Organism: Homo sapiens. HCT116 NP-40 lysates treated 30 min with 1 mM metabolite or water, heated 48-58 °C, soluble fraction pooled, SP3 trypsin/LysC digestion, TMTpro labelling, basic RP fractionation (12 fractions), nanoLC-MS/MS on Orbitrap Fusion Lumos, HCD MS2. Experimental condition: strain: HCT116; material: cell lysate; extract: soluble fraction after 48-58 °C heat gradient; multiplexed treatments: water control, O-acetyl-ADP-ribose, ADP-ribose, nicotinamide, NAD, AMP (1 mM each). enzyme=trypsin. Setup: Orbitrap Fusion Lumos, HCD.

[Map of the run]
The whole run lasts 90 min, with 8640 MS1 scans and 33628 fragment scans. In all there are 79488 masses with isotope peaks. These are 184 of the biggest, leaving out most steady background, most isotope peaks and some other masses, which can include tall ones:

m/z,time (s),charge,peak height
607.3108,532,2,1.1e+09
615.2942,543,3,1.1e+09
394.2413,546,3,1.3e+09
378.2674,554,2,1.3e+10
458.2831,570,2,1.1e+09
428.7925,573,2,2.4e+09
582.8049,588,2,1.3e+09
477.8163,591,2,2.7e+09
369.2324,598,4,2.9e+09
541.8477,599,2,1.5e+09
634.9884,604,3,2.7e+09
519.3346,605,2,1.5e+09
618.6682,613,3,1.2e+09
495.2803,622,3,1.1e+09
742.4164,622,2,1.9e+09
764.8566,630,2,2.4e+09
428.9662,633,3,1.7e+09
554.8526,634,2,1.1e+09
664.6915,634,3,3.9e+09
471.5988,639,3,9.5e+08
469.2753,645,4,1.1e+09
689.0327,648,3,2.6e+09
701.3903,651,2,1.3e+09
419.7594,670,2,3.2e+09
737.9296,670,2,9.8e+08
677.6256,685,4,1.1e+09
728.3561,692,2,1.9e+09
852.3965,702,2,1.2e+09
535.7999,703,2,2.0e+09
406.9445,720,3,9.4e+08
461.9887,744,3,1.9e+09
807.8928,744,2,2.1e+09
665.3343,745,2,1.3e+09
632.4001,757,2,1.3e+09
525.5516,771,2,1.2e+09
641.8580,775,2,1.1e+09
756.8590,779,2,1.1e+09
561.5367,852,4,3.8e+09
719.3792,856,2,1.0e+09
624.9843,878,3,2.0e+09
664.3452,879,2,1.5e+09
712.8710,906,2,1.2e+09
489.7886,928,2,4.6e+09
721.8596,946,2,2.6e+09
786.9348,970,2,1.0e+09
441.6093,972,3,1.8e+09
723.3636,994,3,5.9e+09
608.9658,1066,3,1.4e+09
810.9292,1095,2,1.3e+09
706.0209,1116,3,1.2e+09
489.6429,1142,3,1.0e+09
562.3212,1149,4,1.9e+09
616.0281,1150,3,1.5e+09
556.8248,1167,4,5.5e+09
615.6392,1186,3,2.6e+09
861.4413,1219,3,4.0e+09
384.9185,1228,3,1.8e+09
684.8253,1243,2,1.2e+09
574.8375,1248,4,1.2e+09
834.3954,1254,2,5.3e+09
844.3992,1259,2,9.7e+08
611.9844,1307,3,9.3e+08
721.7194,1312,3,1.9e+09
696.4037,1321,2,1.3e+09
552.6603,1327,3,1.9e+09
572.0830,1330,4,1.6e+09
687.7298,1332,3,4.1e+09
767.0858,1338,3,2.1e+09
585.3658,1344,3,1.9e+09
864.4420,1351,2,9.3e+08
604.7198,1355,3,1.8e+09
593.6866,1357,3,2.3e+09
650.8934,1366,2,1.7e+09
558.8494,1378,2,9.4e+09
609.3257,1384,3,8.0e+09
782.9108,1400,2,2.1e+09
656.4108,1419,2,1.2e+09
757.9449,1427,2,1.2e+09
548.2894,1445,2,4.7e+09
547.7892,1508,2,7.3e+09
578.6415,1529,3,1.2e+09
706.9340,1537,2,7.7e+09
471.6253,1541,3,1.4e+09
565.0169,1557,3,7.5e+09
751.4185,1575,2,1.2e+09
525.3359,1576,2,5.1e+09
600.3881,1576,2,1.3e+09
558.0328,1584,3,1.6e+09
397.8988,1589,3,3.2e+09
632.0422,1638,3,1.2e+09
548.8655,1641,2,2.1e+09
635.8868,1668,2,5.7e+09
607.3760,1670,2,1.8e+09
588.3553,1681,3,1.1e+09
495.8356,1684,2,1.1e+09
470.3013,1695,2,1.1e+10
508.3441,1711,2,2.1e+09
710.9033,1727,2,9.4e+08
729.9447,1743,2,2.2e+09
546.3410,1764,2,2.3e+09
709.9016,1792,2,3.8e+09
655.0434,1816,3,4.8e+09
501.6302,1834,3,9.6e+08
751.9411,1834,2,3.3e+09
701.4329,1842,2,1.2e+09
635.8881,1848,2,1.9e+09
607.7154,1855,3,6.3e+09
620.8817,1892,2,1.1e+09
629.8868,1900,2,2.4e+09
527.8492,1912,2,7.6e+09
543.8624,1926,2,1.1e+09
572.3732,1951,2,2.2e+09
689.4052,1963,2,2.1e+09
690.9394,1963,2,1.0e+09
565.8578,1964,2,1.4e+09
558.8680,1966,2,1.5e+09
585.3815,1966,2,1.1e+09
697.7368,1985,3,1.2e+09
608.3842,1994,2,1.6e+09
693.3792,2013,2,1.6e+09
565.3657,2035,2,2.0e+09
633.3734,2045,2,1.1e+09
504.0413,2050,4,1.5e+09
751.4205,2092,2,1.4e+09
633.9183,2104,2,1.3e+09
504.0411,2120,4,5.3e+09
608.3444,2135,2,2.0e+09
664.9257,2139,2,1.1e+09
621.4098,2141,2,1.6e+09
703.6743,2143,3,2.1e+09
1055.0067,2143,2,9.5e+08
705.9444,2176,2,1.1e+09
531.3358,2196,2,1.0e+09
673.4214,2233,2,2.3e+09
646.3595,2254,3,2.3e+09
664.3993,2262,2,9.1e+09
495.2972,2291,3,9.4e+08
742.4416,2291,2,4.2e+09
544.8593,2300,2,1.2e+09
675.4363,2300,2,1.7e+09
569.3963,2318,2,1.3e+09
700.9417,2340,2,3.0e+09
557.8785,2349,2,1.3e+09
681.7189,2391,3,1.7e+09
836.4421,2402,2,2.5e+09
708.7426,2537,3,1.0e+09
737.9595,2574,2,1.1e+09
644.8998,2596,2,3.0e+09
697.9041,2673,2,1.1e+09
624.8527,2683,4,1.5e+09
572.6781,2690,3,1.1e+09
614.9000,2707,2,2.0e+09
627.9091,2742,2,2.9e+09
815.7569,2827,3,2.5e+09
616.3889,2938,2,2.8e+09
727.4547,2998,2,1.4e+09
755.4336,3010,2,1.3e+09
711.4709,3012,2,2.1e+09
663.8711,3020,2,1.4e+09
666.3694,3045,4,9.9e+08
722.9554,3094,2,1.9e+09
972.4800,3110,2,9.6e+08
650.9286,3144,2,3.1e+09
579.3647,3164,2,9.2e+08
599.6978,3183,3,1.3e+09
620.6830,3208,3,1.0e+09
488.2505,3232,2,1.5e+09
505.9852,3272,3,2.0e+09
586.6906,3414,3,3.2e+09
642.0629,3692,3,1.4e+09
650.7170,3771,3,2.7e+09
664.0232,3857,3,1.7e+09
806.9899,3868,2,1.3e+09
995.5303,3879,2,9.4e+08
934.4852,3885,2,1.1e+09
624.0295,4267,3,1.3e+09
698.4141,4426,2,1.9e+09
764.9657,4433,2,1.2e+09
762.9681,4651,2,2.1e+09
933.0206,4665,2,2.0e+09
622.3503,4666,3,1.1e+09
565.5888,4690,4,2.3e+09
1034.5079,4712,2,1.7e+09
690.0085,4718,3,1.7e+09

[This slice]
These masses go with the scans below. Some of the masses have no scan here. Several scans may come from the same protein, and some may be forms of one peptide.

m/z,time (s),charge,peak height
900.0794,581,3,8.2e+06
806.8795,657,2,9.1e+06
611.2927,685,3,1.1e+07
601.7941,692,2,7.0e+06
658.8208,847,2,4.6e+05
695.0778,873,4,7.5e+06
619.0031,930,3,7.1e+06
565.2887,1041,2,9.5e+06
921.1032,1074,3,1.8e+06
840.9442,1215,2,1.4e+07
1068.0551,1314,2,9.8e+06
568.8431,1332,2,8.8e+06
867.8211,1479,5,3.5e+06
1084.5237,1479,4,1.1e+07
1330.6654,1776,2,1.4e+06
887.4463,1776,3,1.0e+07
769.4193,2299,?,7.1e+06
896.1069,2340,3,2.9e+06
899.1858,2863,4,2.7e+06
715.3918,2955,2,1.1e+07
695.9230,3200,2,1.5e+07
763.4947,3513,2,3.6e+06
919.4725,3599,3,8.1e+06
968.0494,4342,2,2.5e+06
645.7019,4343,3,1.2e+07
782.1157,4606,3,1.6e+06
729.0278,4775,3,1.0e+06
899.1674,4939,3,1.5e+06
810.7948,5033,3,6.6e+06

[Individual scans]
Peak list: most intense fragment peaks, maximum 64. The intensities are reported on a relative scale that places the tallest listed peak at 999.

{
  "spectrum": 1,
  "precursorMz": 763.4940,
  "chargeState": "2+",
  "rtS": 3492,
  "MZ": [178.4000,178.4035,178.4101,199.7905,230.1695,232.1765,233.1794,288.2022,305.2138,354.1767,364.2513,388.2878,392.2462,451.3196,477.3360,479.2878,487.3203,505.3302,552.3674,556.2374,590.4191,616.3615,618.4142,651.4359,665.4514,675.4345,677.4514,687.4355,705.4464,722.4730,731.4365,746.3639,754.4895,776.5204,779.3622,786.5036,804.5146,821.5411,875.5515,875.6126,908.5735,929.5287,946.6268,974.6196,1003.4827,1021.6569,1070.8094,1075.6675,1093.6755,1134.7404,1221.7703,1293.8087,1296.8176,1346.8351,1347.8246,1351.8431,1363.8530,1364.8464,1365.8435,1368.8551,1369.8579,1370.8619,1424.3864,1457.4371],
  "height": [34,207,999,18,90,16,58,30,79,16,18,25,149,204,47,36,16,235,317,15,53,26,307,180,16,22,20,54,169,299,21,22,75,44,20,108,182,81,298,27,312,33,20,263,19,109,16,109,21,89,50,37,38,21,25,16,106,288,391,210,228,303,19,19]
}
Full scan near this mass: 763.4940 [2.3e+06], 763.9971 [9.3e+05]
Possible peptides:
1. [TMTpro]-SLISVAVTK[TMTpro], secure
From: Alpha-aminoadipic semialdehyde dehydrogenase (ALDH7A1, P49419)
Matched peaks:
  305.2138 intact tag
  364.2513 a1
  392.2462 b1
  451.3196 y1
  477.3360 a2
  487.3203 b2-H2O
  505.3302 b2
  552.3674 y2
  590.4191 a3
  618.4142 b3
  651.4359 y3
  677.4514 a4
  687.4355 b4-H2O
  705.4464 b4
  722.4730 y4
  754.4895 precursor-H2O++
  776.5204 a5
  786.5036 b5-H2O
  804.5146 b5
  821.5411 y5
  875.5515 b6
  908.5735 y6
  946.6268 a7
  974.6196 b7
  1021.6569 y7
  1075.6675 b8
  1134.7404 y8

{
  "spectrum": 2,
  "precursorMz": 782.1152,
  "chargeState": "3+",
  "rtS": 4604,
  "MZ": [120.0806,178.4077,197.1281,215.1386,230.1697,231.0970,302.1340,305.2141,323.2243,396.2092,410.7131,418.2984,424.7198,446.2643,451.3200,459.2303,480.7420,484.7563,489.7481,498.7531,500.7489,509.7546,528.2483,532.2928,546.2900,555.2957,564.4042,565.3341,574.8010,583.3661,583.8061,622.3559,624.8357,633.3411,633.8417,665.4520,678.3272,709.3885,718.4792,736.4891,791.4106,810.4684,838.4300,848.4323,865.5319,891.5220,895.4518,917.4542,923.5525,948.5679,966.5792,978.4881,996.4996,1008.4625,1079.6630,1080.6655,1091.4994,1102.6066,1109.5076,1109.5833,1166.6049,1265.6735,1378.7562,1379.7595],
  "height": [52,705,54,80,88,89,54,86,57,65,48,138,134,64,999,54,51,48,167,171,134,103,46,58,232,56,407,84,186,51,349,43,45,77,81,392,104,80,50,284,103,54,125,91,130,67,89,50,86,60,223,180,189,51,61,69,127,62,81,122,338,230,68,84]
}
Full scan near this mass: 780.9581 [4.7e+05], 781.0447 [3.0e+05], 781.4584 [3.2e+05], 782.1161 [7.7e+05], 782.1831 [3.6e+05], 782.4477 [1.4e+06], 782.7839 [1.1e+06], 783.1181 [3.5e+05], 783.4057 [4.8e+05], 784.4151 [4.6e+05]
Possible peptides:
1. [TMTpro]-IM[Oxidation]GSEGTLGVITEATIK[TMTpro], secure
From: Alkyldihydroxyacetonephosphate synthase, peroxisomal (AGPS, O00116)
Matched peaks:
  197.1281 internal-TL-H2O
  215.1386 internal-TL
  231.0970 internal-TE
  302.1340 internal-TEA
  305.2141 intact tag
  418.2984 b1
  451.3200 y1
  564.4042 y2
  565.3341 b2
  622.3559 b3
  665.4520 y3
  709.3885 b4
  718.4792 y4-H2O
  736.4891 y4
  838.4300 b5
  865.5319 y5
  895.4518 b6
  948.5679 y6-H2O
  966.5792 y6
  978.4881 b7-H2O
  996.4996 b7
  1079.6630 y7
  1080.6655 y7 iso1
  1102.6066 b9-CH4SO
  1109.5833 b8
  1166.6049 b9
  1265.6735 b10
  1378.7562 b11
  1379.7595 b11 iso1

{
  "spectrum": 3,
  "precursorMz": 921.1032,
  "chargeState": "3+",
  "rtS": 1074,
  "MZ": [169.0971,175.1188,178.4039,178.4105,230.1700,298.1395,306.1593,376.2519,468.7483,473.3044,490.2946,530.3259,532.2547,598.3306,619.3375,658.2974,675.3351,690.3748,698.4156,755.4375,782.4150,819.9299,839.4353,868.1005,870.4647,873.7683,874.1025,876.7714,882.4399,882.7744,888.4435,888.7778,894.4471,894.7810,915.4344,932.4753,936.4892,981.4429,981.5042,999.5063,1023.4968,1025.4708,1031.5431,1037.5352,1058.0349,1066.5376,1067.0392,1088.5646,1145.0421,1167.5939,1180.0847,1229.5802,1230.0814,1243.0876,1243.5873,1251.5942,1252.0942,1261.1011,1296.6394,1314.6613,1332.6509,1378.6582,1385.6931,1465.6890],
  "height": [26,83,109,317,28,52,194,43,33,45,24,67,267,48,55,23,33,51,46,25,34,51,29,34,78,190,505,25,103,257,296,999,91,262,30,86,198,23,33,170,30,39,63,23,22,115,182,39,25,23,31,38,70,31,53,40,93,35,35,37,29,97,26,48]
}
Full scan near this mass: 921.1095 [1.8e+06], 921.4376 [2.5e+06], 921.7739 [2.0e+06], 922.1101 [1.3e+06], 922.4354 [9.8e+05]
Possible peptides:
1. [TMTpro]-ANEAGGQVGPEAPRPPETS[Phospho]PEMR, probable
From: EH domain-binding protein 1-like protein 1 (EHBP1L1, Q8N3D4)
Matched peaks:
  175.1188 y1
  298.1395 internal-PEA
  306.1593 y2
  376.2519 b1
  490.2946 b2
  532.2547 y4
  619.3375 b3
  675.3351 y12-H3PO4++
  690.3748 b4
  819.9299 b14++
  888.4435 precursor-H3PO4+++
  932.4753 b7
  981.5042 b17++
  1025.4708 y9-H3PO4
  1031.5431 b8
  1066.5376 b19-H3PO4++
  1067.0392 b19-H3PO4++ iso1
  1088.5646 b9
  1296.6394 b11-H2O
  1314.6613 b11
  1385.6931 b12

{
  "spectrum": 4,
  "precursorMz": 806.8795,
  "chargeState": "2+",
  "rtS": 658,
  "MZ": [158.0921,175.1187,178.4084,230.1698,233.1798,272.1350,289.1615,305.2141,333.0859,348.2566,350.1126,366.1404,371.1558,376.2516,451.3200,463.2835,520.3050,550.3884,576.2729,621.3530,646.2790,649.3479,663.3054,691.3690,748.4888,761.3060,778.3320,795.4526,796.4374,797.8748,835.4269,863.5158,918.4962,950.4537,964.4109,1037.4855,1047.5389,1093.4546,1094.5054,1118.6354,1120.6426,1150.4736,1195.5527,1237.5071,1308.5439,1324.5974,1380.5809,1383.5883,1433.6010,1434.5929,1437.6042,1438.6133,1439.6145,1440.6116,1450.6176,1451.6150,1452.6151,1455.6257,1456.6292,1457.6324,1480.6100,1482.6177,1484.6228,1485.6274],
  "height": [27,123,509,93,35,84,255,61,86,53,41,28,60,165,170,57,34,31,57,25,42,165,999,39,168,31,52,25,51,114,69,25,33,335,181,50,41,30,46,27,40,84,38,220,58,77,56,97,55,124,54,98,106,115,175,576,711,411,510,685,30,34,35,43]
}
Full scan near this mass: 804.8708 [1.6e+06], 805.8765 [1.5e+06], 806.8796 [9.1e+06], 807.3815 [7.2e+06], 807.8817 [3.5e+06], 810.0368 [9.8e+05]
Possible peptides:
1. [TMTpro]-ASGEWDSGTENR, secure
From: SH3 domain-containing protein 19 (SH3D19, Q5HYK7)
Matched peaks:
  158.0921 y1-NH3
  175.1187 y1
  272.1350 y2-NH3
  289.1615 y2
  305.2141 intact tag
  348.2566 a1
  376.2516 b1
  463.2835 b2
  520.3050 b3
  576.2729 y5
  621.3530 a4
  646.2790 y6-NH3
  649.3479 b4
  663.3054 y6
  761.3060 y7-NH3
  778.3320 y7
  797.8748 precursor-H2O++
  835.4269 b5
  950.4537 b6
  964.4109 y8
  1037.4855 b7
  1093.4546 y9
  1094.5054 b8
  1150.4736 y10
  1195.5527 b9
  1237.5071 y11
  1324.5974 b10

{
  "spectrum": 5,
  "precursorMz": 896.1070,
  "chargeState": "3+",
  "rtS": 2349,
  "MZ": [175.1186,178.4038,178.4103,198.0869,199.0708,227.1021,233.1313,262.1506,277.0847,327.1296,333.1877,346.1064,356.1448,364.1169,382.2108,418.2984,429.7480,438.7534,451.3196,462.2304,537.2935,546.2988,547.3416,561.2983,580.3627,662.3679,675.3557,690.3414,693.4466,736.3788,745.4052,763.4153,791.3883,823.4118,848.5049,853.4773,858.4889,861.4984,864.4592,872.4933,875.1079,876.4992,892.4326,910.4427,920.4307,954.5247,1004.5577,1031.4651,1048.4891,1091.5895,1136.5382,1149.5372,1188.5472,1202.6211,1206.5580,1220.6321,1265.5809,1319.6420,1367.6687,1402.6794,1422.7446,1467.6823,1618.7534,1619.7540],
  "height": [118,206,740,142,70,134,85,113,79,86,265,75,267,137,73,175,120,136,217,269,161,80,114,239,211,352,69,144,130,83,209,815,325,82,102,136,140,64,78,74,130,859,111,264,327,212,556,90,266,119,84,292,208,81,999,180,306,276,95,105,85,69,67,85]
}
Possible peptides:
1. [TMTpro]-IEDTIQSEM[Oxidation]LGTQETEVEASR, secure
From: EH domain-binding protein 1-like protein 1 (EHBP1L1, Q8N3D4)
Matched peaks:
  175.1186 y1
  262.1506 y2
  277.0847 internal-EM[Oxidation]
  333.1877 y3
  346.1064 internal-SEM[Oxidation]-H2O
  364.1169 internal-SEM[Oxidation]
  418.2984 b1
  462.2304 y4
  547.3416 b2
  561.2983 y5
  662.3679 b3
  690.3414 y6
  745.4052 b4-H2O
  763.4153 b4
  791.3883 y7
  848.5049 a5
  858.4889 b5-H2O
  876.4992 b5
  920.4307 y8
  1004.5577 b6
  1031.4651 y9-NH3
  1048.4891 y9
  1091.5895 b7
  1149.5372 y10
  1188.5472 y11-H2O
  1202.6211 b8-H2O
  1206.5580 y11
  1220.6321 b8
  1319.6420 y12
  1367.6687 b9
  1402.6794 y13-CH4SO
  1618.7534 y15-CH4SO
  1619.7540 y15-CH4SO iso1

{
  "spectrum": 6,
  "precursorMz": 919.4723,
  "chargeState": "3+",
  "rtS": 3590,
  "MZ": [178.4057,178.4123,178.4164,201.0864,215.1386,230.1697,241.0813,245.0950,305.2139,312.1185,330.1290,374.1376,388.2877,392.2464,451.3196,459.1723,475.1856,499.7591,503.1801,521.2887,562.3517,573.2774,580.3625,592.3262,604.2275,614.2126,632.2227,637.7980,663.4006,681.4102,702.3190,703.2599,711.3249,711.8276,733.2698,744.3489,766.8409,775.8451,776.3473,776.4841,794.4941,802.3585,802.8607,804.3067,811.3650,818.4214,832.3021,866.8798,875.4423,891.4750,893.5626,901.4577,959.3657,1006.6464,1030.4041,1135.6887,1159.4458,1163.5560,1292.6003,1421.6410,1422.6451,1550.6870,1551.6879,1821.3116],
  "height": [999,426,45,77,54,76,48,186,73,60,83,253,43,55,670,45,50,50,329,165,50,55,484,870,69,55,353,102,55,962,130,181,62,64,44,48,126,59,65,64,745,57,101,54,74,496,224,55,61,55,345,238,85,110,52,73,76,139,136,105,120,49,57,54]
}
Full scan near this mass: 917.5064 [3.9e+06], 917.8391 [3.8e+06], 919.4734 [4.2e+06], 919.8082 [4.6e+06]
Possible peptides:
1. [TMTpro]-SEAPETPM[Oxidation]EEEAELVLTEK[TMTpro], secure
From: RRP12-like protein (RRP12, Q5JTH9)
Matched peaks:
  201.0864 internal-EA
  215.1386 internal-LT
  245.0950 internal-PM[Oxidation]
  305.2139 intact tag
  312.1185 internal-EEA-H2O
  330.1290 internal-EEA
  374.1376 internal-PM[Oxidation]E
  392.2464 b1
  451.3196 y1
  459.1723 internal-EEEA
  475.1856 internal-ETPM[Oxidation]
  503.1801 internal-PM[Oxidation]EE
  521.2887 b2
  562.3517 y2-H2O
  580.3625 y2
  592.3262 b3
  632.2227 internal-PM[Oxidation]EEE
  663.4006 y3-H2O
  681.4102 y3
  703.2599 internal-PM[Oxidation]EEEA
  776.4841 y4-H2O
  794.4941 y4
  818.4214 b5
  893.5626 y5
  901.4577 b6-H2O
  1006.6464 y6
  1135.6887 y7
  1163.5560 b8
  1292.6003 b9
  1421.6410 b10
  1422.6451 b10 iso1
  1550.6870 b11
  1551.6879 b11 iso1

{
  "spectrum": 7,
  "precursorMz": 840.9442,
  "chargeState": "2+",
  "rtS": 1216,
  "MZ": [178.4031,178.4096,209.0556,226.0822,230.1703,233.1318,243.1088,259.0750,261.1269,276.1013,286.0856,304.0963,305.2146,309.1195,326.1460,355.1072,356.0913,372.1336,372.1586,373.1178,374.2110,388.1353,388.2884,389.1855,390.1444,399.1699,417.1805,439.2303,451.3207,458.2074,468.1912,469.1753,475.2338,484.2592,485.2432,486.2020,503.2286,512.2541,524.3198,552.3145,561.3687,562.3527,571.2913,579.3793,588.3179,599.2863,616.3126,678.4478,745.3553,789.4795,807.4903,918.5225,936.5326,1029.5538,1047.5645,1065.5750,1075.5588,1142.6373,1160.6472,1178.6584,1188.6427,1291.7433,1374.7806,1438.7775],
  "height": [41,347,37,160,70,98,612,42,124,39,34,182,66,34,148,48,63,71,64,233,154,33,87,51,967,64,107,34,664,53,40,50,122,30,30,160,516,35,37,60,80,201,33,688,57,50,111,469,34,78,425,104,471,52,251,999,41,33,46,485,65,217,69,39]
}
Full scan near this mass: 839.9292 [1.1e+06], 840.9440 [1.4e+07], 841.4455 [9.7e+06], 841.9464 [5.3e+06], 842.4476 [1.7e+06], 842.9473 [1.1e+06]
Possible peptides:
1. NQM[Oxidation]LIEEEVQK[TMTpro], secure
From: Ubiquitin carboxyl-terminal hydrolase isozyme L5 (UCHL5, Q9Y5K5)
Matched peaks:
  226.0822 b2-NH3
  233.1318 internal-M[Oxidation]L-CO
  243.1088 b2
  261.1269 internal-M[Oxidation]L
  276.1013 internal-QM[Oxidation]
  305.2146 intact tag
  326.1460 b3-CH4SO
  372.1336 b3-H2O
  373.1178 b3-NH3
  374.2110 internal-M[Oxidation]LI
  388.1353 internal-EEE
  389.1855 internal-QM[Oxidation]L
  390.1444 b3
  439.2303 b4-CH4SO
  451.3207 y1
  475.2338 a4
  486.2020 b4-NH3
  503.2286 b4
  552.3145 b5-CH4SO
  561.3687 y2-H2O
  562.3527 y2-NH3
  579.3793 y2
  588.3179 a5
  599.2863 b5-NH3
  616.3126 b5
  678.4478 y3
  745.3553 b6
  789.4795 y4-H2O
  807.4903 y4
  918.5225 y5-H2O
  936.5326 y5
  1047.5645 y6-H2O
  1065.5750 y6
  1160.6472 y7-H2O
  1178.6584 y7
  1291.7433 y8
  1374.7806 y9-CH4SO
  1438.7775 y9

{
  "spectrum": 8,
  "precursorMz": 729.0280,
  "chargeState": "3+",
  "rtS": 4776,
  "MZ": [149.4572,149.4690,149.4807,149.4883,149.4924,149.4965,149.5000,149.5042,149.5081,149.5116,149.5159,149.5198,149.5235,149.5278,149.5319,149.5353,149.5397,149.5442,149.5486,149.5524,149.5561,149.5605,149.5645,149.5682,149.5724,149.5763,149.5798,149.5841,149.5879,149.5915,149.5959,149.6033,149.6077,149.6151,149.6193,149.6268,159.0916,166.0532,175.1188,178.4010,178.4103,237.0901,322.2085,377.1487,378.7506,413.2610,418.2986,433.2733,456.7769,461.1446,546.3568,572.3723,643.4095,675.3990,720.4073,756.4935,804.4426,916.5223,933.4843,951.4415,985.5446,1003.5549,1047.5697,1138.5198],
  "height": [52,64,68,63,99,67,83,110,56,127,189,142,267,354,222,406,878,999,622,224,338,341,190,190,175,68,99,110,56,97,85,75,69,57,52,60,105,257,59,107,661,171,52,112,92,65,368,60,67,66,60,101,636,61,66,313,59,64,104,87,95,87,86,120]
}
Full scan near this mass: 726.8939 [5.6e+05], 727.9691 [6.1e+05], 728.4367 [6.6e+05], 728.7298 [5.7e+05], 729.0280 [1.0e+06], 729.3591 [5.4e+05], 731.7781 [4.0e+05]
Possible peptides:
1. [TMTpro]-LPGAIC[Carbamidomethyl]SLTC[Carbamidomethyl]GGADIGTAM[Oxidation], probable
From: Alpha-aminoadipic semialdehyde dehydrogenase (ALDH7A1, P49419)
Matched peaks:
  166.0532 y1
  237.0901 y2
  377.1487 y4-H2O
  418.2986 b1
  572.3723 b3
  643.4095 b4
  756.4935 b5
  916.5223 b6
  985.5446 b7-H2O
  1003.5549 b7

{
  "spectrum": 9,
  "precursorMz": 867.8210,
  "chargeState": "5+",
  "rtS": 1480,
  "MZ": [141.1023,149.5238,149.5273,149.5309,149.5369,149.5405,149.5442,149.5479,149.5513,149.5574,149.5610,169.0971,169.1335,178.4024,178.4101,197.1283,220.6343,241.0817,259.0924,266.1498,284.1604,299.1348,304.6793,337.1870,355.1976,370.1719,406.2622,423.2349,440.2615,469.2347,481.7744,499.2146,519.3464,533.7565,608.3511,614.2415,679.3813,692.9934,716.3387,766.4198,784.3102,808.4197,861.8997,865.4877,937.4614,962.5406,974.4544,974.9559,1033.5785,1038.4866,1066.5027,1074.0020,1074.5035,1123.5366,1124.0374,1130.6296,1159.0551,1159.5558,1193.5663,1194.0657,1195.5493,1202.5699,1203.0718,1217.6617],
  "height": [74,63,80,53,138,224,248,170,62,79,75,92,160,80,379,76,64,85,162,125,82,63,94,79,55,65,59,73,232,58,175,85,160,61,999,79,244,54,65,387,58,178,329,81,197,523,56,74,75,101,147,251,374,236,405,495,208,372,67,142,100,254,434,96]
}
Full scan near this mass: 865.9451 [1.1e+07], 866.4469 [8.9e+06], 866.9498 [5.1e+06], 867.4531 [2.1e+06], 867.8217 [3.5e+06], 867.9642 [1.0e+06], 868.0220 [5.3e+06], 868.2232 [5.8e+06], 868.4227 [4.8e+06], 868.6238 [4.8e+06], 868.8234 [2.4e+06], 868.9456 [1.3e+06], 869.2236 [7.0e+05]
Possible peptides:
1. [TMTpro]-TLC[Carbamidomethyl]EEEEEGQGRPQQAVASPSNAEDTSPAPVSAPAPPAR, secure
From: EH domain-binding protein 1-like protein 1 (EHBP1L1, Q8N3D4)
Matched peaks:
  141.1023 internal-PA-CO
  169.0971 internal-PA
  169.1335 internal-PV-CO
  197.1283 internal-PV
  220.6343 y4++
  241.0817 internal-EE-H2O
  259.0924 internal-EE
  266.1498 internal-PAP
  284.1604 internal-PVS
  299.1348 internal-PSN
  304.6793 y6++
  337.1870 internal-APAP
  355.1976 internal-VASP
  370.1719 internal-PSNA
  406.2622 b1
  423.2349 y4-NH3
  440.2615 y4
  481.7744 y10++
  499.2146 internal-PSNAE
  519.3464 b2
  608.3511 y6
  614.2415 internal-PSNAED
  679.3813 b3
  766.4198 y8
  808.4197 b4
  861.8997 b12++
  865.4877 y9
  937.4614 b5
  962.5406 y10
  974.4544 b14++
  974.9559 b14++ iso1
  1033.5785 y11
  1038.4866 b15++
  1066.5027 b6
  1074.0020 b16++
  1074.5035 b16++ iso1
  1123.5366 b17++
  1124.0374 b17++ iso1
  1130.6296 y12
  1159.0551 b18++
  1159.5558 b18++ iso1
  1193.5663 b19-H2O++
  1194.0657 b19-NH3++
  1195.5493 b7
  1202.5699 b19++
  1203.0718 b19++ iso1
  1217.6617 y13

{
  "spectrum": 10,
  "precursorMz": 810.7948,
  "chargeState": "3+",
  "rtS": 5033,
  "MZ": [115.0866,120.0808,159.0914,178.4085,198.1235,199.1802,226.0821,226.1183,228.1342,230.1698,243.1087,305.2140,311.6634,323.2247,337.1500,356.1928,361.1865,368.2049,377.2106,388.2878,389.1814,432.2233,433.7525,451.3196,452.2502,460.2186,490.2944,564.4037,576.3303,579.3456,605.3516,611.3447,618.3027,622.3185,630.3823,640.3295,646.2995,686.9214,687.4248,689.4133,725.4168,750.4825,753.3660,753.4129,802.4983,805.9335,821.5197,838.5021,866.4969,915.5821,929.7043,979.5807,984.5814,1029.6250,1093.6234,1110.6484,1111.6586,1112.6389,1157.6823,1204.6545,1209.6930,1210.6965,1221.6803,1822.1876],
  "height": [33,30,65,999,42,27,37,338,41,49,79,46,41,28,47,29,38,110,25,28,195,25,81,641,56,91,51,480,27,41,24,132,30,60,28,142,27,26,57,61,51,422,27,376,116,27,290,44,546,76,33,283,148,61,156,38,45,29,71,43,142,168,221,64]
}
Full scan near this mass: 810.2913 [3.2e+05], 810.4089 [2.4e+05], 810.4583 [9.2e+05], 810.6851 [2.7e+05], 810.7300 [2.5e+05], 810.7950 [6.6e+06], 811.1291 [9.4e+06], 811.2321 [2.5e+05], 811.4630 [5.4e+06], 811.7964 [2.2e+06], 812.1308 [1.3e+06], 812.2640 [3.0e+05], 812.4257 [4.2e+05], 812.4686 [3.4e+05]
Possible peptides:
1. [TMTpro]-M[Oxidation]STLLINQPQYAWLK[TMTpro], secure
From: Alpha-aminoadipic semialdehyde dehydrogenase (ALDH7A1, P49419)
Matched peaks:
  159.0914 immonium W
  198.1235 internal-QP-CO
  226.1183 internal-QP
  228.1342 internal-IN
  243.1087 internal-NQ
  305.2140 intact tag
  356.1928 internal-INQ
  389.1814 internal-PQY
  451.3196 y1
  452.2502 b1
  460.2186 internal-PQYA
  564.4037 y2
  576.3303 b3-CH4SO
  605.3516 y7++
  622.3185 b3-H2O
  640.3295 b3
  646.2995 internal-PQYAW
  689.4133 b4-CH4SO
  725.4168 a4
  750.4825 y3
  753.4129 b4
  802.4983 b5-CH4SO
  821.5197 y4
  838.5021 a5
  866.4969 b5
  915.5821 b6-CH4SO
  979.5807 b6
  984.5814 y5
  1029.6250 b7-CH4SO
  1093.6234 b7
  1112.6389 y6
  1157.6823 b8-CH4SO
  1204.6545 b8-NH3
  1209.6930 y7
  1210.6965 y7 iso1
  1221.6803 b8

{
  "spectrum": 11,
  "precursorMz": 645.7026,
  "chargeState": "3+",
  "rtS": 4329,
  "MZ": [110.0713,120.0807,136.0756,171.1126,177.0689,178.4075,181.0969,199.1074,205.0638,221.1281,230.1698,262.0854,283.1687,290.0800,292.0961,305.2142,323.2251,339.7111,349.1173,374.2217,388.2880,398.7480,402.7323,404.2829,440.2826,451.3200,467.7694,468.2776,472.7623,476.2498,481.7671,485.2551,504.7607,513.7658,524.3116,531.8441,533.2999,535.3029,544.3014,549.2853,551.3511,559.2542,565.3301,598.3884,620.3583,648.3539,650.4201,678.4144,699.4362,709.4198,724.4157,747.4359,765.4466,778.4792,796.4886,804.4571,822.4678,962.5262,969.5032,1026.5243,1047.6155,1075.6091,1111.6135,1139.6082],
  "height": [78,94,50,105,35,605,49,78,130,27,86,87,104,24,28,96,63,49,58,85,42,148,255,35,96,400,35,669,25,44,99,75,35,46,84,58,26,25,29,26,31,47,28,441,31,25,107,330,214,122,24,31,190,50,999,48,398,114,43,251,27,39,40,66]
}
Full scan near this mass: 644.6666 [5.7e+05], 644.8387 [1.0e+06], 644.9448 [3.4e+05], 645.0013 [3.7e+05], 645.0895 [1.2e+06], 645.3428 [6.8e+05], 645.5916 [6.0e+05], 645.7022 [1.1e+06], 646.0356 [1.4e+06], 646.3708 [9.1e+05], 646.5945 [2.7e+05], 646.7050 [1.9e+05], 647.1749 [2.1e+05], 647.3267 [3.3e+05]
Possible peptides:
1. [TMTpro]-YPLSGM[Oxidation]GLPTFK[TMTpro], secure
From: Alkyldihydroxyacetonephosphate synthase, peroxisomal (AGPS, O00116)
Matched peaks:
  120.0807 immonium F
  136.0756 immonium Y
  171.1126 internal-GL
  177.0689 internal-GM[Oxidation]-CO
  181.0969 internal-PT-H2O
  199.1074 internal-PT
  205.0638 internal-GM[Oxidation]
  262.0854 internal-GM[Oxidation]G
  292.0961 internal-SGM[Oxidation]
  305.2142 intact tag
  349.1173 internal-SGM[Oxidation]G
  398.7480 y4++
  440.2826 a1
  451.3200 y1
  468.2776 b1
  559.2542 internal-PLSGM[Oxidation]G
  565.3301 b2
  598.3884 y2
  650.4201 a3
  678.4144 b3
  699.4362 y3
  747.4359 b4-H2O
  765.4466 b4
  778.4792 y4-H2O
  796.4886 y4
  804.4571 b5-H2O
  822.4678 b5
  962.5262 b7-CH4SO
  969.5032 b6
  1026.5243 b7
  1075.6091 b8-CH4SO
  1111.6135 a8
  1139.6082 b8

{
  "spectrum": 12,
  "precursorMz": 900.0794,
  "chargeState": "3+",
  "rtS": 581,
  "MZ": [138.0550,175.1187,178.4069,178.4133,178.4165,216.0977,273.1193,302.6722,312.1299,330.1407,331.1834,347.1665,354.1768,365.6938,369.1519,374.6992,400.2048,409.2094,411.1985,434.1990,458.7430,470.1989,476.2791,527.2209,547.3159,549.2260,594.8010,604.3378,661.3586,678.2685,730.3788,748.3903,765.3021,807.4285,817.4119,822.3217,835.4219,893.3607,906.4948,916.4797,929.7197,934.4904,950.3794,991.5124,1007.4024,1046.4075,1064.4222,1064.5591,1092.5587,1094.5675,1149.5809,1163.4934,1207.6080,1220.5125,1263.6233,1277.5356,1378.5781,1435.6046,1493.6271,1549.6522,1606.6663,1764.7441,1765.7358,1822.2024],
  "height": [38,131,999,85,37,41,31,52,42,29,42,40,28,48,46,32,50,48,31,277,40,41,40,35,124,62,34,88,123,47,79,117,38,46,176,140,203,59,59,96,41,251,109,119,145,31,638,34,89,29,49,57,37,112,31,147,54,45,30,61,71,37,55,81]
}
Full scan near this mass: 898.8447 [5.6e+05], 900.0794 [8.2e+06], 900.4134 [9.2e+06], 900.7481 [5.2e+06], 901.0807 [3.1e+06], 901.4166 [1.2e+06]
Possible peptides:
1. [TMTpro]-GGGAGGSSVGTGGGGTGGVGGGAGSEDSGDR, secure
From: E3 ubiquitin-protein ligase RING1 (RING1, Q06587)
Matched peaks:
  175.1187 y1
  216.0977 internal-GTG
  273.1193 y2-NH3
  330.1407 y3-NH3
  347.1665 y3
  434.1990 y4
  476.2791 b3
  547.3159 b4
  549.2260 y5
  604.3378 b5
  661.3586 b6
  678.2685 y6
  730.3788 b7-H2O
  748.3903 b7
  765.3021 y7
  807.4285 a8
  817.4119 b8-H2O
  822.3217 y8
  835.4219 b8
  893.3607 y9
  906.4948 a9
  916.4797 b9-H2O
  934.4904 b9
  950.3794 y10
  991.5124 b10
  1007.4024 y11
  1046.4075 y12-H2O
  1064.4222 y12
  1064.5591 a11
  1092.5587 b11
  1149.5809 b12
  1163.4934 y13
  1220.5125 y14
  1263.6233 b14
  1277.5356 y15
  1378.5781 y16
  1435.6046 y17
  1549.6522 y19
  1606.6663 y20
  1764.7441 y22
  1765.7358 y22 iso1

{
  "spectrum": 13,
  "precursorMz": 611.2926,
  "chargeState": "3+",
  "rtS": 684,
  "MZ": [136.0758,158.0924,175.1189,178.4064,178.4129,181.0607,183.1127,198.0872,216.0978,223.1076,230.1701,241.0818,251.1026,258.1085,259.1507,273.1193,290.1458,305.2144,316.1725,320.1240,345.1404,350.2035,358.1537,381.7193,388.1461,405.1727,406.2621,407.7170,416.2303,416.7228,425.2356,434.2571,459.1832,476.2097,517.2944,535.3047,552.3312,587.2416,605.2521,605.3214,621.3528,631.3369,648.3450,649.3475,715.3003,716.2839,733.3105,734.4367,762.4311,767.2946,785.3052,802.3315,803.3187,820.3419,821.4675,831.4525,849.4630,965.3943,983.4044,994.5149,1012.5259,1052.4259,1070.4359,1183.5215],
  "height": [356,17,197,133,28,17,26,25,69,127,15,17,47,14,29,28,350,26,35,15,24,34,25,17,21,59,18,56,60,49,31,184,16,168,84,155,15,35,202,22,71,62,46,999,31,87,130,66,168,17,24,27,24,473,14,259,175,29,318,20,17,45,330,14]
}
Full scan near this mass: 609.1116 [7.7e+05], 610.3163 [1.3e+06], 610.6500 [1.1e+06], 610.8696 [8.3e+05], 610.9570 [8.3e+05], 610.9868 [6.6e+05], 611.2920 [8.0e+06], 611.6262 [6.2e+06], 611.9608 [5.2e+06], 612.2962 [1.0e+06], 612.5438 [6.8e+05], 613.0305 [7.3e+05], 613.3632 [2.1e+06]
Possible peptides:
1. [TMTpro]-ETNISYSQEADDR, secure
From: Alkyldihydroxyacetonephosphate synthase, peroxisomal (AGPS, O00116)
Matched peaks:
  136.0758 immonium Y
  158.0924 y1-NH3
  175.1189 y1
  198.0872 internal-TN-H2O
  216.0978 internal-TN
  223.1076 internal-SY-CO
  251.1026 internal-SY
  258.1085 internal-QE
  273.1193 y2-NH3
  290.1458 y2
  305.2144 intact tag
  345.1404 internal-SQE
  358.1537 y6-H2O++
  388.1461 y3-NH3
  405.1727 y3
  406.2621 a1
  434.2571 b1
  459.1832 y4-NH3
  476.2097 y4
  517.2944 b2-H2O
  535.3047 b2
  587.2416 y5-H2O
  605.2521 y5
  621.3528 a3
  631.3369 b3-H2O
  649.3475 b3
  715.3003 y6-H2O
  716.2839 y6-NH3
  733.3105 y6
  734.4367 a4
  762.4311 b4
  802.3315 y7-H2O
  803.3187 y7-NH3
  820.3419 y7
  821.4675 a5
  831.4525 b5-H2O
  849.4630 b5
  965.3943 y8-H2O
  983.4044 y8
  994.5149 b6-H2O
  1012.5259 b6
  1052.4259 y9-H2O
  1070.4359 y9
  1183.5215 y10

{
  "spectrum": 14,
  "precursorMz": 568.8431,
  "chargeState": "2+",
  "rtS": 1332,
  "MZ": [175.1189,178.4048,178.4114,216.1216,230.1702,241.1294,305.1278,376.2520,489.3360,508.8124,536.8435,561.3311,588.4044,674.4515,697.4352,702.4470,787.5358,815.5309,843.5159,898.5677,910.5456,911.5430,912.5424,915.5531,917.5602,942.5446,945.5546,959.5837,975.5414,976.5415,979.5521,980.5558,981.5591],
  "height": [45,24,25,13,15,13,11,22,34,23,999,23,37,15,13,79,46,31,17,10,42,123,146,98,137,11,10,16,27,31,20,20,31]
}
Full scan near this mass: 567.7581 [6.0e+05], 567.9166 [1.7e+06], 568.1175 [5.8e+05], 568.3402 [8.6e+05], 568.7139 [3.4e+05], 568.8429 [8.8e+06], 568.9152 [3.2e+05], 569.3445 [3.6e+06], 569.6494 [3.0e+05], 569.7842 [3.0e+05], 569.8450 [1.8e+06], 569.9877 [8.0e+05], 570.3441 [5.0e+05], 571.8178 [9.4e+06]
Possible peptides:
1. [TMTpro]-ALVINM[Oxidation]R, favoured
From: Phospholipid-transporting ATPase ABCA3 (ABCA3, Q99758), if the peptide is right
Matched peaks:
  175.1189 y1
  305.1278 y2-NH3
  376.2520 b1
  489.3360 b2
  536.8435 precursor-CH4SO++
  588.4044 b3
  697.4352 y6-CH4SO
  787.5358 a5
  815.5309 b5
  898.5677 b6-CH4SO

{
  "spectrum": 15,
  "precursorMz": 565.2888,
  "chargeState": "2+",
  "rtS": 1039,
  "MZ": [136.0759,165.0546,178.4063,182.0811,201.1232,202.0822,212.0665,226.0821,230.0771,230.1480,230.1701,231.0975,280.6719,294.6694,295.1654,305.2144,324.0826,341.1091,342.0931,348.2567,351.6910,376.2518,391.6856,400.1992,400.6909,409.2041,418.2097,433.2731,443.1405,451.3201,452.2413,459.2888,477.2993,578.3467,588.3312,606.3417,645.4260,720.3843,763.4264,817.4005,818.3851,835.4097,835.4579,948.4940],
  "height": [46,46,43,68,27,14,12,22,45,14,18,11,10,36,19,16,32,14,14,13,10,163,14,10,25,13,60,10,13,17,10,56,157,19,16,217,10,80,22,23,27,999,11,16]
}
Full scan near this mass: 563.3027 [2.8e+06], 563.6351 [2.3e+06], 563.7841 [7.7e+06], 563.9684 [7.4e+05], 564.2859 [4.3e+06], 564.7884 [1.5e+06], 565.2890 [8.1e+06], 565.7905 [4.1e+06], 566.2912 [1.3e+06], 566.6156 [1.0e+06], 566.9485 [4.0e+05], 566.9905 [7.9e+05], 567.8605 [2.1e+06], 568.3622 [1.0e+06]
Possible peptides:
1. [TMTpro]-ATENDIY, secure
From: Heterogeneous nuclear ribonucleoprotein H (HNRNPH1, P31943) (or a close relative)
Matched peaks:
  136.0759 immonium Y
  182.0811 y1
  202.0822 internal-ND-CO
  230.0771 internal-ND
  231.0975 internal-TE
  295.1654 y2
  305.2144 intact tag
  348.2567 a1
  376.2518 b1
  459.2888 b2-H2O
  477.2993 b2
  578.3467 a3
  588.3312 b3-H2O
  606.3417 b3
  720.3843 b4
  817.4005 b5-H2O
  818.3851 b5-NH3
  835.4097 b5
  948.4940 b6

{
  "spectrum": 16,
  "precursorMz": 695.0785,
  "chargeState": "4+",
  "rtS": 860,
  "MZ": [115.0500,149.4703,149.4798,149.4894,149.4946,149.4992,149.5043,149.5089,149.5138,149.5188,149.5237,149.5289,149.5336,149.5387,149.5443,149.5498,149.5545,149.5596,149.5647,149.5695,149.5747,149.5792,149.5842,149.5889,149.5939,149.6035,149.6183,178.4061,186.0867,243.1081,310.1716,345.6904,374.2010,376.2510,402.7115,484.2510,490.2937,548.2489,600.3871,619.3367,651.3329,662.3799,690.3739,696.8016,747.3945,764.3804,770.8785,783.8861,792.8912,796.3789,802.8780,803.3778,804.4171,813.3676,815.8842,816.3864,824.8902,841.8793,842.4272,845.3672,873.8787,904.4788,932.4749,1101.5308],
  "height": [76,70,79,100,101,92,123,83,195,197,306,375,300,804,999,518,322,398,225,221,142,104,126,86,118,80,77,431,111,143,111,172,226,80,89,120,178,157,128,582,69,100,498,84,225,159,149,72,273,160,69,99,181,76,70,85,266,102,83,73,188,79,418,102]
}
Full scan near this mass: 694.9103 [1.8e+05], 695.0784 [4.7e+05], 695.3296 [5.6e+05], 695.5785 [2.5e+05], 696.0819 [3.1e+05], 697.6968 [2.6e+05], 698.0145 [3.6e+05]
Compared with scan 3, this peptide measures about 16.00 Da heavier. The peaks in common include scan 3's b1, b2, b3, b4 and b7. Moved by the same mass: scan 3's y4 to 548.2489.
Possible peptides:
1. [TMTpro]-ANEAGGQVGPEAPRPPETS[Phospho]PEM[Oxidation]R, probable
2. [TMTpro]-ANEAGGQVGPEAPRPPET[Phospho]SPEM[Oxidation]R, outside chance
The doubt is over which residue is modified.
From: EH domain-binding protein 1-like protein 1 (EHBP1L1, Q8N3D4)
Matched peaks, taking the likeliest candidate:
  186.0867 internal-AGG
  243.1081 internal-GGQ
  376.2510 b1
  484.2510 y4-CH4SO
  490.2937 b2
  548.2489 y4
  619.3367 b3
  662.3799 a4
  690.3739 b4
  696.8016 y11++
  747.3945 b5
  796.3789 y14-H3PO4++
  804.4171 b6
  813.3676 y14-CH4SO++
  824.8902 y15-H3PO4++
  841.8793 y15-CH4SO++
  845.3672 y14++
  873.8787 y15++
  904.4788 a7
  932.4749 b7

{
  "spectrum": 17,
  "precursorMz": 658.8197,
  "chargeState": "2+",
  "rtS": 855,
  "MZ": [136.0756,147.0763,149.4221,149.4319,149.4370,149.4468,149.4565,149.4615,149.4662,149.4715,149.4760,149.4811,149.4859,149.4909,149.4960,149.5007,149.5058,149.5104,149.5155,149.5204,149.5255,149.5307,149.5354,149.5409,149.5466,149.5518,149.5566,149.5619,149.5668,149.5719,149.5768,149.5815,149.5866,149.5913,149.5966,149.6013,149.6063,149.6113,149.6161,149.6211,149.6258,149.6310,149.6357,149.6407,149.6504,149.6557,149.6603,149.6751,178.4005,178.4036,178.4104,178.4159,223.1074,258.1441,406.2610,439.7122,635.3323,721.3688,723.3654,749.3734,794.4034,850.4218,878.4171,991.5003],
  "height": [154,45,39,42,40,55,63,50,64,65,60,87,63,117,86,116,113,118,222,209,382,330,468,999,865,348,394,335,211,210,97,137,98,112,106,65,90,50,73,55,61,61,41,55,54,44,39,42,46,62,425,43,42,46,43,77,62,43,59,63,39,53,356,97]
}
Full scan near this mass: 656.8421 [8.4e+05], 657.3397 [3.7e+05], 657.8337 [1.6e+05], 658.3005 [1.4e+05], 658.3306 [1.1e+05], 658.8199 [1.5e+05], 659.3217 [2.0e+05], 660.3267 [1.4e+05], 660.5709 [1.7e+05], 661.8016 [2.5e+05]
Possible peptides:
1. [TMTpro]-DNTNEIYSG, uncertain
From: Integrin beta-1 (ITGB1, P05556), if the peptide is right
Matched peaks:
  136.0756 immonium Y
  635.3323 b3
  749.3734 b4
  850.4218 a5
  878.4171 b5
  991.5003 b6

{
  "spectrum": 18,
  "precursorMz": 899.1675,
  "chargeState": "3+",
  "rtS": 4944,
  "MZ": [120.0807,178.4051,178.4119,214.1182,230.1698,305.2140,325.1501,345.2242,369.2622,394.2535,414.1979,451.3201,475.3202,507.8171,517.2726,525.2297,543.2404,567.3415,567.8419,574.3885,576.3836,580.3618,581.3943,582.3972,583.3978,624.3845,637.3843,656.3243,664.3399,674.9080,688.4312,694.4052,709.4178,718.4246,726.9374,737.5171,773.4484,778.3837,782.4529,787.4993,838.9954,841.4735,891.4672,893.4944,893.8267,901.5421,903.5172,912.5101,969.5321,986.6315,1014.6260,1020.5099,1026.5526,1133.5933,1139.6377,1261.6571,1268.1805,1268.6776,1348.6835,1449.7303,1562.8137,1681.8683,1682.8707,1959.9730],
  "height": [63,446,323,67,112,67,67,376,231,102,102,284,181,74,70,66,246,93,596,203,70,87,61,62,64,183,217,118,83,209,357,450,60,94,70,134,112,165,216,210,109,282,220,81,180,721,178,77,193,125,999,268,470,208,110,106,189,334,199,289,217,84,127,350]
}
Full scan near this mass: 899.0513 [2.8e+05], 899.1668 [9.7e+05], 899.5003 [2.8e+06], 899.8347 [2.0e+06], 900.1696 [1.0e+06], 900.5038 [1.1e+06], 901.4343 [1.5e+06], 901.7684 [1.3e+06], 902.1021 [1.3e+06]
Possible peptides:
1. [TMTpro]-GIVNVNIPTSGAEIGGAFGGEK[TMTpro], secure
From: Alpha-aminoadipic semialdehyde dehydrogenase (ALDH7A1, P49419)
Matched peaks:
  120.0807 immonium F
  214.1182 internal-VN
  305.2140 intact tag
  414.1979 internal-PTSGA
  451.3201 y1
  475.3202 b2
  543.2404 internal-PTSGAE
  574.3885 b3
  580.3618 y2
  637.3843 y3
  688.4312 b4
  694.4052 y4
  787.4993 b5
  841.4735 y5
  893.4944 precursor-NH3+++
  893.8267 precursor-NH3+++ iso1
  901.5421 b6
  912.5101 y6
  969.5321 y7
  986.6315 a7
  1014.6260 b7
  1026.5526 y8
  1139.6377 y9
  1268.6776 y10
  1681.8683 y15
  1682.8707 y15 iso1

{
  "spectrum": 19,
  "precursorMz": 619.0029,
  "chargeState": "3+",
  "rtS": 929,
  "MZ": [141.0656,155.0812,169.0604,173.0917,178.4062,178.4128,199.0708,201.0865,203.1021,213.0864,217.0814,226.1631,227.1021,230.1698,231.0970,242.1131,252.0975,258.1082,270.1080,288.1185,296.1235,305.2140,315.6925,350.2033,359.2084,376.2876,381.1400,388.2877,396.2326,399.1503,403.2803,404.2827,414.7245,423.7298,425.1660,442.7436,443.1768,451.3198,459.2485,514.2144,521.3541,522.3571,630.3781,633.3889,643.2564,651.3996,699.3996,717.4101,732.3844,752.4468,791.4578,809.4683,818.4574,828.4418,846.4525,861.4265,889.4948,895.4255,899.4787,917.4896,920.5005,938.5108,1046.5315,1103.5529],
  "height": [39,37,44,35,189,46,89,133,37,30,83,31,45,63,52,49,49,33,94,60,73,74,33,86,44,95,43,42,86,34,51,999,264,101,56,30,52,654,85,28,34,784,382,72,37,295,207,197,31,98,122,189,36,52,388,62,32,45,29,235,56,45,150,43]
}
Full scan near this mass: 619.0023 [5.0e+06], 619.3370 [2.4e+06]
Possible peptides:
1. [TMTpro]-VPESEAEGTEAK[TMTpro], secure
From: EH domain-binding protein 1-like protein 1 (EHBP1L1, Q8N3D4)
Matched peaks:
  173.0917 internal-EA-CO
  199.0708 internal-ES-H2O
  201.0865 internal-EA
  203.1021 internal-TE-CO
  213.0864 internal-TE-H2O
  217.0814 internal-ES
  226.1631 y1++
  227.1021 internal-PE
  231.0970 internal-TE
  258.1082 internal-AEG
  270.1080 internal-SEA-H2O
  288.1185 internal-SEA
  305.2140 intact tag
  376.2876 a1
  396.2326 y5-H2O++
  404.2827 b1
  443.1768 internal-PESE
  451.3198 y1
  514.2144 internal-PESEA
  522.3571 y2
  630.3781 b3
  633.3889 y3-H2O
  643.2564 internal-PESEAE
  651.3996 y3
  699.3996 b4-H2O
  717.4101 b4
  752.4468 y4
  791.4578 y5-H2O
  809.4683 y5
  818.4574 a5
  828.4418 b5-H2O
  846.4525 b5
  889.4948 a6
  899.4787 b6-H2O
  917.4896 b6
  920.5005 y6-H2O
  938.5108 y6
  1046.5315 b7
  1103.5529 b8

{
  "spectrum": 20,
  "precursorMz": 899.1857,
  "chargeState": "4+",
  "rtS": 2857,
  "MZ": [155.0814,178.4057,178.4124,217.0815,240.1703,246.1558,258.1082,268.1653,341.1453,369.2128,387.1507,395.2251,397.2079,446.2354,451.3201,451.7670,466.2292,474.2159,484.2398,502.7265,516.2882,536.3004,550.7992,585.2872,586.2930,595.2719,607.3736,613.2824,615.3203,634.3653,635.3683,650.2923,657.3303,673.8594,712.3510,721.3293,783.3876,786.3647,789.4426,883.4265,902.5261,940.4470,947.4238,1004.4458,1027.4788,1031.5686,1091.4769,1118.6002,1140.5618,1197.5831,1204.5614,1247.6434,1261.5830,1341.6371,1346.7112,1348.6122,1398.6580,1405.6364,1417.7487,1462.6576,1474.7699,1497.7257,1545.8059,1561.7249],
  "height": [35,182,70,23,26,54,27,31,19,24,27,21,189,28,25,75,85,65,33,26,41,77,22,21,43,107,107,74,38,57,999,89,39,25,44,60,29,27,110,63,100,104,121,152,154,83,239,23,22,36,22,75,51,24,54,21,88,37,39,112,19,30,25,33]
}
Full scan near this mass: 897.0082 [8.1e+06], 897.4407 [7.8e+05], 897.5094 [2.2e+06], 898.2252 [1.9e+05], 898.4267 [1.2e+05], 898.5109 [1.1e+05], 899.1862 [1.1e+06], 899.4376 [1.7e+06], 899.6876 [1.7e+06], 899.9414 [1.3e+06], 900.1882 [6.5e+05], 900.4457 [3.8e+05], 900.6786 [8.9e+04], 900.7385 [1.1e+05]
Possible peptides:
1. [TMTpro]-SSGVPGLESEVAGAQETEVGGSGISGPEAGM[Oxidation]AEAR, secure
From: EH domain-binding protein 1-like protein 1 (EHBP1L1, Q8N3D4)
Matched peaks:
  155.0814 internal-PG
  217.0815 internal-ES
  246.1558 y2
  258.1082 internal-QE
  268.1653 internal-PGL
  397.2079 internal-PGLE
  446.2354 y4
  474.2159 y9++
  484.2398 internal-PGLES
  502.7265 y10++
  536.3004 b3
  586.2930 y6-CH4SO
  607.3736 a4
  613.2824 internal-PGLESE
  635.3683 b4
  650.2923 y6
  657.3303 y7-CH4SO
  721.3293 y7
  789.4426 b6
  883.4265 y9-CH4SO
  902.5261 b7
  940.4470 y10-CH4SO
  947.4238 y9
  1004.4458 y10
  1027.4788 y11-CH4SO
  1031.5686 b8
  1091.4769 y11
  1118.6002 b9
  1140.5618 y12-CH4SO
  1197.5831 y13-CH4SO
  1204.5614 y12
  1247.6434 b10
  1261.5830 y13
  1341.6371 y15-CH4SO
  1346.7112 b11
  1348.6122 y14
  1398.6580 y16-CH4SO
  1405.6364 y15
  1417.7487 b12
  1462.6576 y16
  1474.7699 b13
  1497.7257 y17-CH4SO
  1545.8059 b14
  1561.7249 y17

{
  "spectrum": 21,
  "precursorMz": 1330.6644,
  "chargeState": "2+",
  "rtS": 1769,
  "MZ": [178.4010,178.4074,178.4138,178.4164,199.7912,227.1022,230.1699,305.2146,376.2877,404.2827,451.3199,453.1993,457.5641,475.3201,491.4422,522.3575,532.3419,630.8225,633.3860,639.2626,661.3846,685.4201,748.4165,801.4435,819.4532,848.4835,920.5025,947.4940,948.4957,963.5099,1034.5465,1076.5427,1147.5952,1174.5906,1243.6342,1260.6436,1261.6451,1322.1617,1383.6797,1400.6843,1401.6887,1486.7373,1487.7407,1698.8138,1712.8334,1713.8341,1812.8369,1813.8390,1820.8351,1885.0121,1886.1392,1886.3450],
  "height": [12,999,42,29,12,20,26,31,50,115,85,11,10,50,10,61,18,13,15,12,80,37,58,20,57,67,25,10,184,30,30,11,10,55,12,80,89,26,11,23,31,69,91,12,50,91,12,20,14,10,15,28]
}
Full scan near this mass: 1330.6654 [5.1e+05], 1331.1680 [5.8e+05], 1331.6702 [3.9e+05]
Possible peptides:
1. [TMTpro]-VAGESAEPEPEPEADYYAK[TMTpro], secure
From: Transforming growth factor beta-1 proprotein (TGFB1, P01137)
Matched peaks:
  227.1022 internal-EP
  305.2146 intact tag
  376.2877 a1
  404.2827 b1
  451.3199 y1
  453.1993 internal-EPEP
  475.3201 b2
  522.3575 y2
  532.3419 b3
  633.3860 a4
  639.2626 internal-PEPEAD
  661.3846 b4
  685.4201 y3
  748.4165 b5
  801.4435 b6-H2O
  819.4532 b6
  848.4835 y4
  920.5025 a7
  948.4957 b7
  963.5099 y5
  1034.5465 y6
  1174.5906 b9
  1260.6436 y8
  1261.6451 y8 iso1
  1322.1617 precursor-NH3++
  1400.6843 b11
  1401.6887 b11 iso1
  1486.7373 y10
  1487.7407 y10 iso1
  1712.8334 y12
  1713.8341 y12 iso1
  1812.8369 b15
  1813.8390 b15 iso1

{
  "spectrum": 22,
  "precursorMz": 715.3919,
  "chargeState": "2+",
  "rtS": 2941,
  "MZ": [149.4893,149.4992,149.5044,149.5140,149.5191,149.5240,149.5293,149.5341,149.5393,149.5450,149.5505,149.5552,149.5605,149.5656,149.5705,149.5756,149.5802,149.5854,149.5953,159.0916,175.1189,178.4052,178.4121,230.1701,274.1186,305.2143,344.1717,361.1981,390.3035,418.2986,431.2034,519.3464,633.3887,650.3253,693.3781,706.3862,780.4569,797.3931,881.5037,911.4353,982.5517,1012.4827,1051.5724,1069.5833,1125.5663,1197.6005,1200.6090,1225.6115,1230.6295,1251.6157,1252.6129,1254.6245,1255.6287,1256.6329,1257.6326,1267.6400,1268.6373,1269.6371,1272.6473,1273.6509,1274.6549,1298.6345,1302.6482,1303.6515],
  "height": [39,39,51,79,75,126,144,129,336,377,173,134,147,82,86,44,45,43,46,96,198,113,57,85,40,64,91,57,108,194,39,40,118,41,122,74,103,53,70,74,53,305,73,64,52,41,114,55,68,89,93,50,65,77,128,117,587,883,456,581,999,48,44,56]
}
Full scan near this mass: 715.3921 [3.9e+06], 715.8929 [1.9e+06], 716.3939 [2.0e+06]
Possible peptides:
1. [TMTpro]-ITNFTTSWR, secure
From: EH domain-binding protein 1-like protein 1 (EHBP1L1, Q8N3D4) (or a close relative)
Matched peaks:
  159.0916 immonium W
  175.1189 y1
  305.2143 intact tag
  344.1717 y2-NH3
  361.1981 y2
  390.3035 a1
  418.2986 b1
  431.2034 y3-NH3
  519.3464 b2
  633.3887 b3
  650.3253 y5
  706.3862 precursor-H2O++
  780.4569 b4
  797.3931 y6
  881.5037 b5
  911.4353 y7
  982.5517 b6
  1012.4827 y8
  1051.5724 b7-H2O
  1069.5833 b7

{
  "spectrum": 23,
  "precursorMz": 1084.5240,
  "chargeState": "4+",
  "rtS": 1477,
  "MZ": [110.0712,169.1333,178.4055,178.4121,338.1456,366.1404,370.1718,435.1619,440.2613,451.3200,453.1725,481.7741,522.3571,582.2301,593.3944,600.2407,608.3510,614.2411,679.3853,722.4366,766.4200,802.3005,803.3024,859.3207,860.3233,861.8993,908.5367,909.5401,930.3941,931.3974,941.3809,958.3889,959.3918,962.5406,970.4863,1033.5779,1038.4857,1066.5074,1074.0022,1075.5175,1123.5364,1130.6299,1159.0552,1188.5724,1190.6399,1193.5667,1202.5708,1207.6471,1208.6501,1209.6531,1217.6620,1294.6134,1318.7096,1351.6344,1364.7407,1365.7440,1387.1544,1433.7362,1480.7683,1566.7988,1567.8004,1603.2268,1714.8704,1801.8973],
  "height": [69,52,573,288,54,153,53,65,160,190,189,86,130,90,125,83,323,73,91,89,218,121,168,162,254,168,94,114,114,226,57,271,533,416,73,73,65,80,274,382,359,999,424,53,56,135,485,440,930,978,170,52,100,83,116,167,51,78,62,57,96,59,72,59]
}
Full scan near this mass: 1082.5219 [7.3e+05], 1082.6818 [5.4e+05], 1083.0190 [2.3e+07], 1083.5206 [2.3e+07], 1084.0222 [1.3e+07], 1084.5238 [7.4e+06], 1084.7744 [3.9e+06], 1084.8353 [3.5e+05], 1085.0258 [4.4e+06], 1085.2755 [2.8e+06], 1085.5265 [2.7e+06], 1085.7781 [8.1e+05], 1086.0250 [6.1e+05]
Same neutral mass as scan 9, at another charge and at about the same time. Shared peaks include that scan's y4, y6, y8, y10, y10++, y11, y12 and y13.
Possible peptides:
1. [TMTpro]-TLC[Carbamidomethyl]EEEEEGQGRPQQAVASPSNAEDTSPAPVSAPAPPAR, secure
From: EH domain-binding protein 1-like protein 1 (EHBP1L1, Q8N3D4)
Matched peaks:
  370.1718 internal-PSNA
  440.2613 y4
  481.7741 y10++
  608.3510 y6
  614.2411 internal-PSNAED
  766.4200 y8
  861.8993 b12++
  962.5406 y10
  1033.5779 y11
  1038.4857 b15++
  1066.5074 b6
  1074.0022 b16++
  1123.5364 b17++
  1130.6299 y12
  1159.0552 b18++
  1193.5667 b19-H2O++
  1202.5708 b19++
  1217.6620 y13
  1294.6134 b21++
  1318.7096 y14
  1351.6344 b22++
  1387.1544 b23++
  1433.7362 y15
  1603.2268 b27++

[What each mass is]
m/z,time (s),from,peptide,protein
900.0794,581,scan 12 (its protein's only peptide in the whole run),[TMTpro]-GGGAGGSSVGTGGGGTGGVGGGAGSEDSGDR,RING1 (rests on one peptide)
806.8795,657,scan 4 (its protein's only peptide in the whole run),[TMTpro]-ASGEWDSGTENR,SH3D19 (rests on one peptide)
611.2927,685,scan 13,[TMTpro]-ETNISYSQEADDR,AGPS
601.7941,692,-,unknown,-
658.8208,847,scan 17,[TMTpro]-DNTNEIYSG (uncertain),"ITGB1, if the peptide is right"
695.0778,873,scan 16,[TMTpro]-ANEAGGQVGPEAPRPPETS[Phospho]PEM[Oxidation]R (site uncertain),EHBP1L1
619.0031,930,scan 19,[TMTpro]-VPESEAEGTEAK[TMTpro],EHBP1L1
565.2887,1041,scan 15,[TMTpro]-ATENDIY,HNRNPH1 (or a close relative)
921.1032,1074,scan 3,[TMTpro]-ANEAGGQVGPEAPRPPETS[Phospho]PEMR,EHBP1L1
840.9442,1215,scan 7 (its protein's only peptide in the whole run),NQM[Oxidation]LIEEEVQK[TMTpro],UCHL5 (rests on one peptide)
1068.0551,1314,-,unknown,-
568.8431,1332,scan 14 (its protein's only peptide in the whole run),[TMTpro]-ALVINM[Oxidation]R (uncertain),"ABCA3, if the peptide is right (rests on one peptide)"
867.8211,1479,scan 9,[TMTpro]-TLC[Carbamidomethyl]EEEEEGQGRPQQAVASPSNAEDTSPAPVSAPAPPAR,EHBP1L1
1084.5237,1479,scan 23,[TMTpro]-TLC[Carbamidomethyl]EEEEEGQGRPQQAVASPSNAEDTSPAPVSAPAPPAR,EHBP1L1
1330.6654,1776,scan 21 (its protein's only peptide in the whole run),[TMTpro]-VAGESAEPEPEPEADYYAK[TMTpro],TGFB1 (rests on one peptide)
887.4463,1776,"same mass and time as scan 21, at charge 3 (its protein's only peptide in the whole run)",[TMTpro]-VAGESAEPEPEPEADYYAK[TMTpro],TGFB1 (rests on one peptide)
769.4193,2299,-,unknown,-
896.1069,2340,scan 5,[TMTpro]-IEDTIQSEM[Oxidation]LGTQETEVEASR,EHBP1L1
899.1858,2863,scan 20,[TMTpro]-SSGVPGLESEVAGAQETEVGGSGISGPEAGM[Oxidation]AEAR,EHBP1L1
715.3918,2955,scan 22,[TMTpro]-ITNFTTSWR,EHBP1L1 (or a close relative)
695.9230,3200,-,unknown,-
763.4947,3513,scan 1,[TMTpro]-SLISVAVTK[TMTpro],ALDH7A1
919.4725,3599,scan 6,[TMTpro]-SEAPETPM[Oxidation]EEEAELVLTEK[TMTpro],RRP12
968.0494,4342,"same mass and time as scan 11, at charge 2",[TMTpro]-YPLSGM[Oxidation]GLPTFK[TMTpro],AGPS
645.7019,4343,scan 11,[TMTpro]-YPLSGM[Oxidation]GLPTFK[TMTpro],AGPS
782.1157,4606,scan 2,[TMTpro]-IM[Oxidation]GSEGTLGVITEATIK[TMTpro],AGPS
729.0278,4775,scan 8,[TMTpro]-LPGAIC[Carbamidomethyl]SLTC[Carbamidomethyl]GGADIGTAM[Oxidation],ALDH7A1
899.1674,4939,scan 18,[TMTpro]-GIVNVNIPTSGAEIGGAFGGEK[TMTpro],ALDH7A1
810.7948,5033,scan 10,[TMTpro]-M[Oxidation]STLLINQPQYAWLK[TMTpro],ALDH7A1

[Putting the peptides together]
- Scans 1, 8, 10 and 18: 4 peptides of Alpha-aminoadipic semialdehyde dehydrogenase (ALDH7A1, P49419). These scans cover residues 29-43, 224-232, 243-261 and 479-500 of its 539 residues.
- Scans 2, 11 and 13: 3 peptides of Alkyldihydroxyacetonephosphate synthase, peroxisomal (AGPS, O00116). These scans cover residues 118-129, 170-182 and 364-380 of its 658 residues.
- Scans 3, 5, 9, 16, 19, 20, 22 and 23: 6 peptides of EH domain-binding protein 1-like protein 1 (EHBP1L1, Q8N3D4). These scans cover residues 219-257, 267-289, 690-722, 828-862 and 1059-1067 of its 1523 residues. 1 of the peptides could also come from a close relative.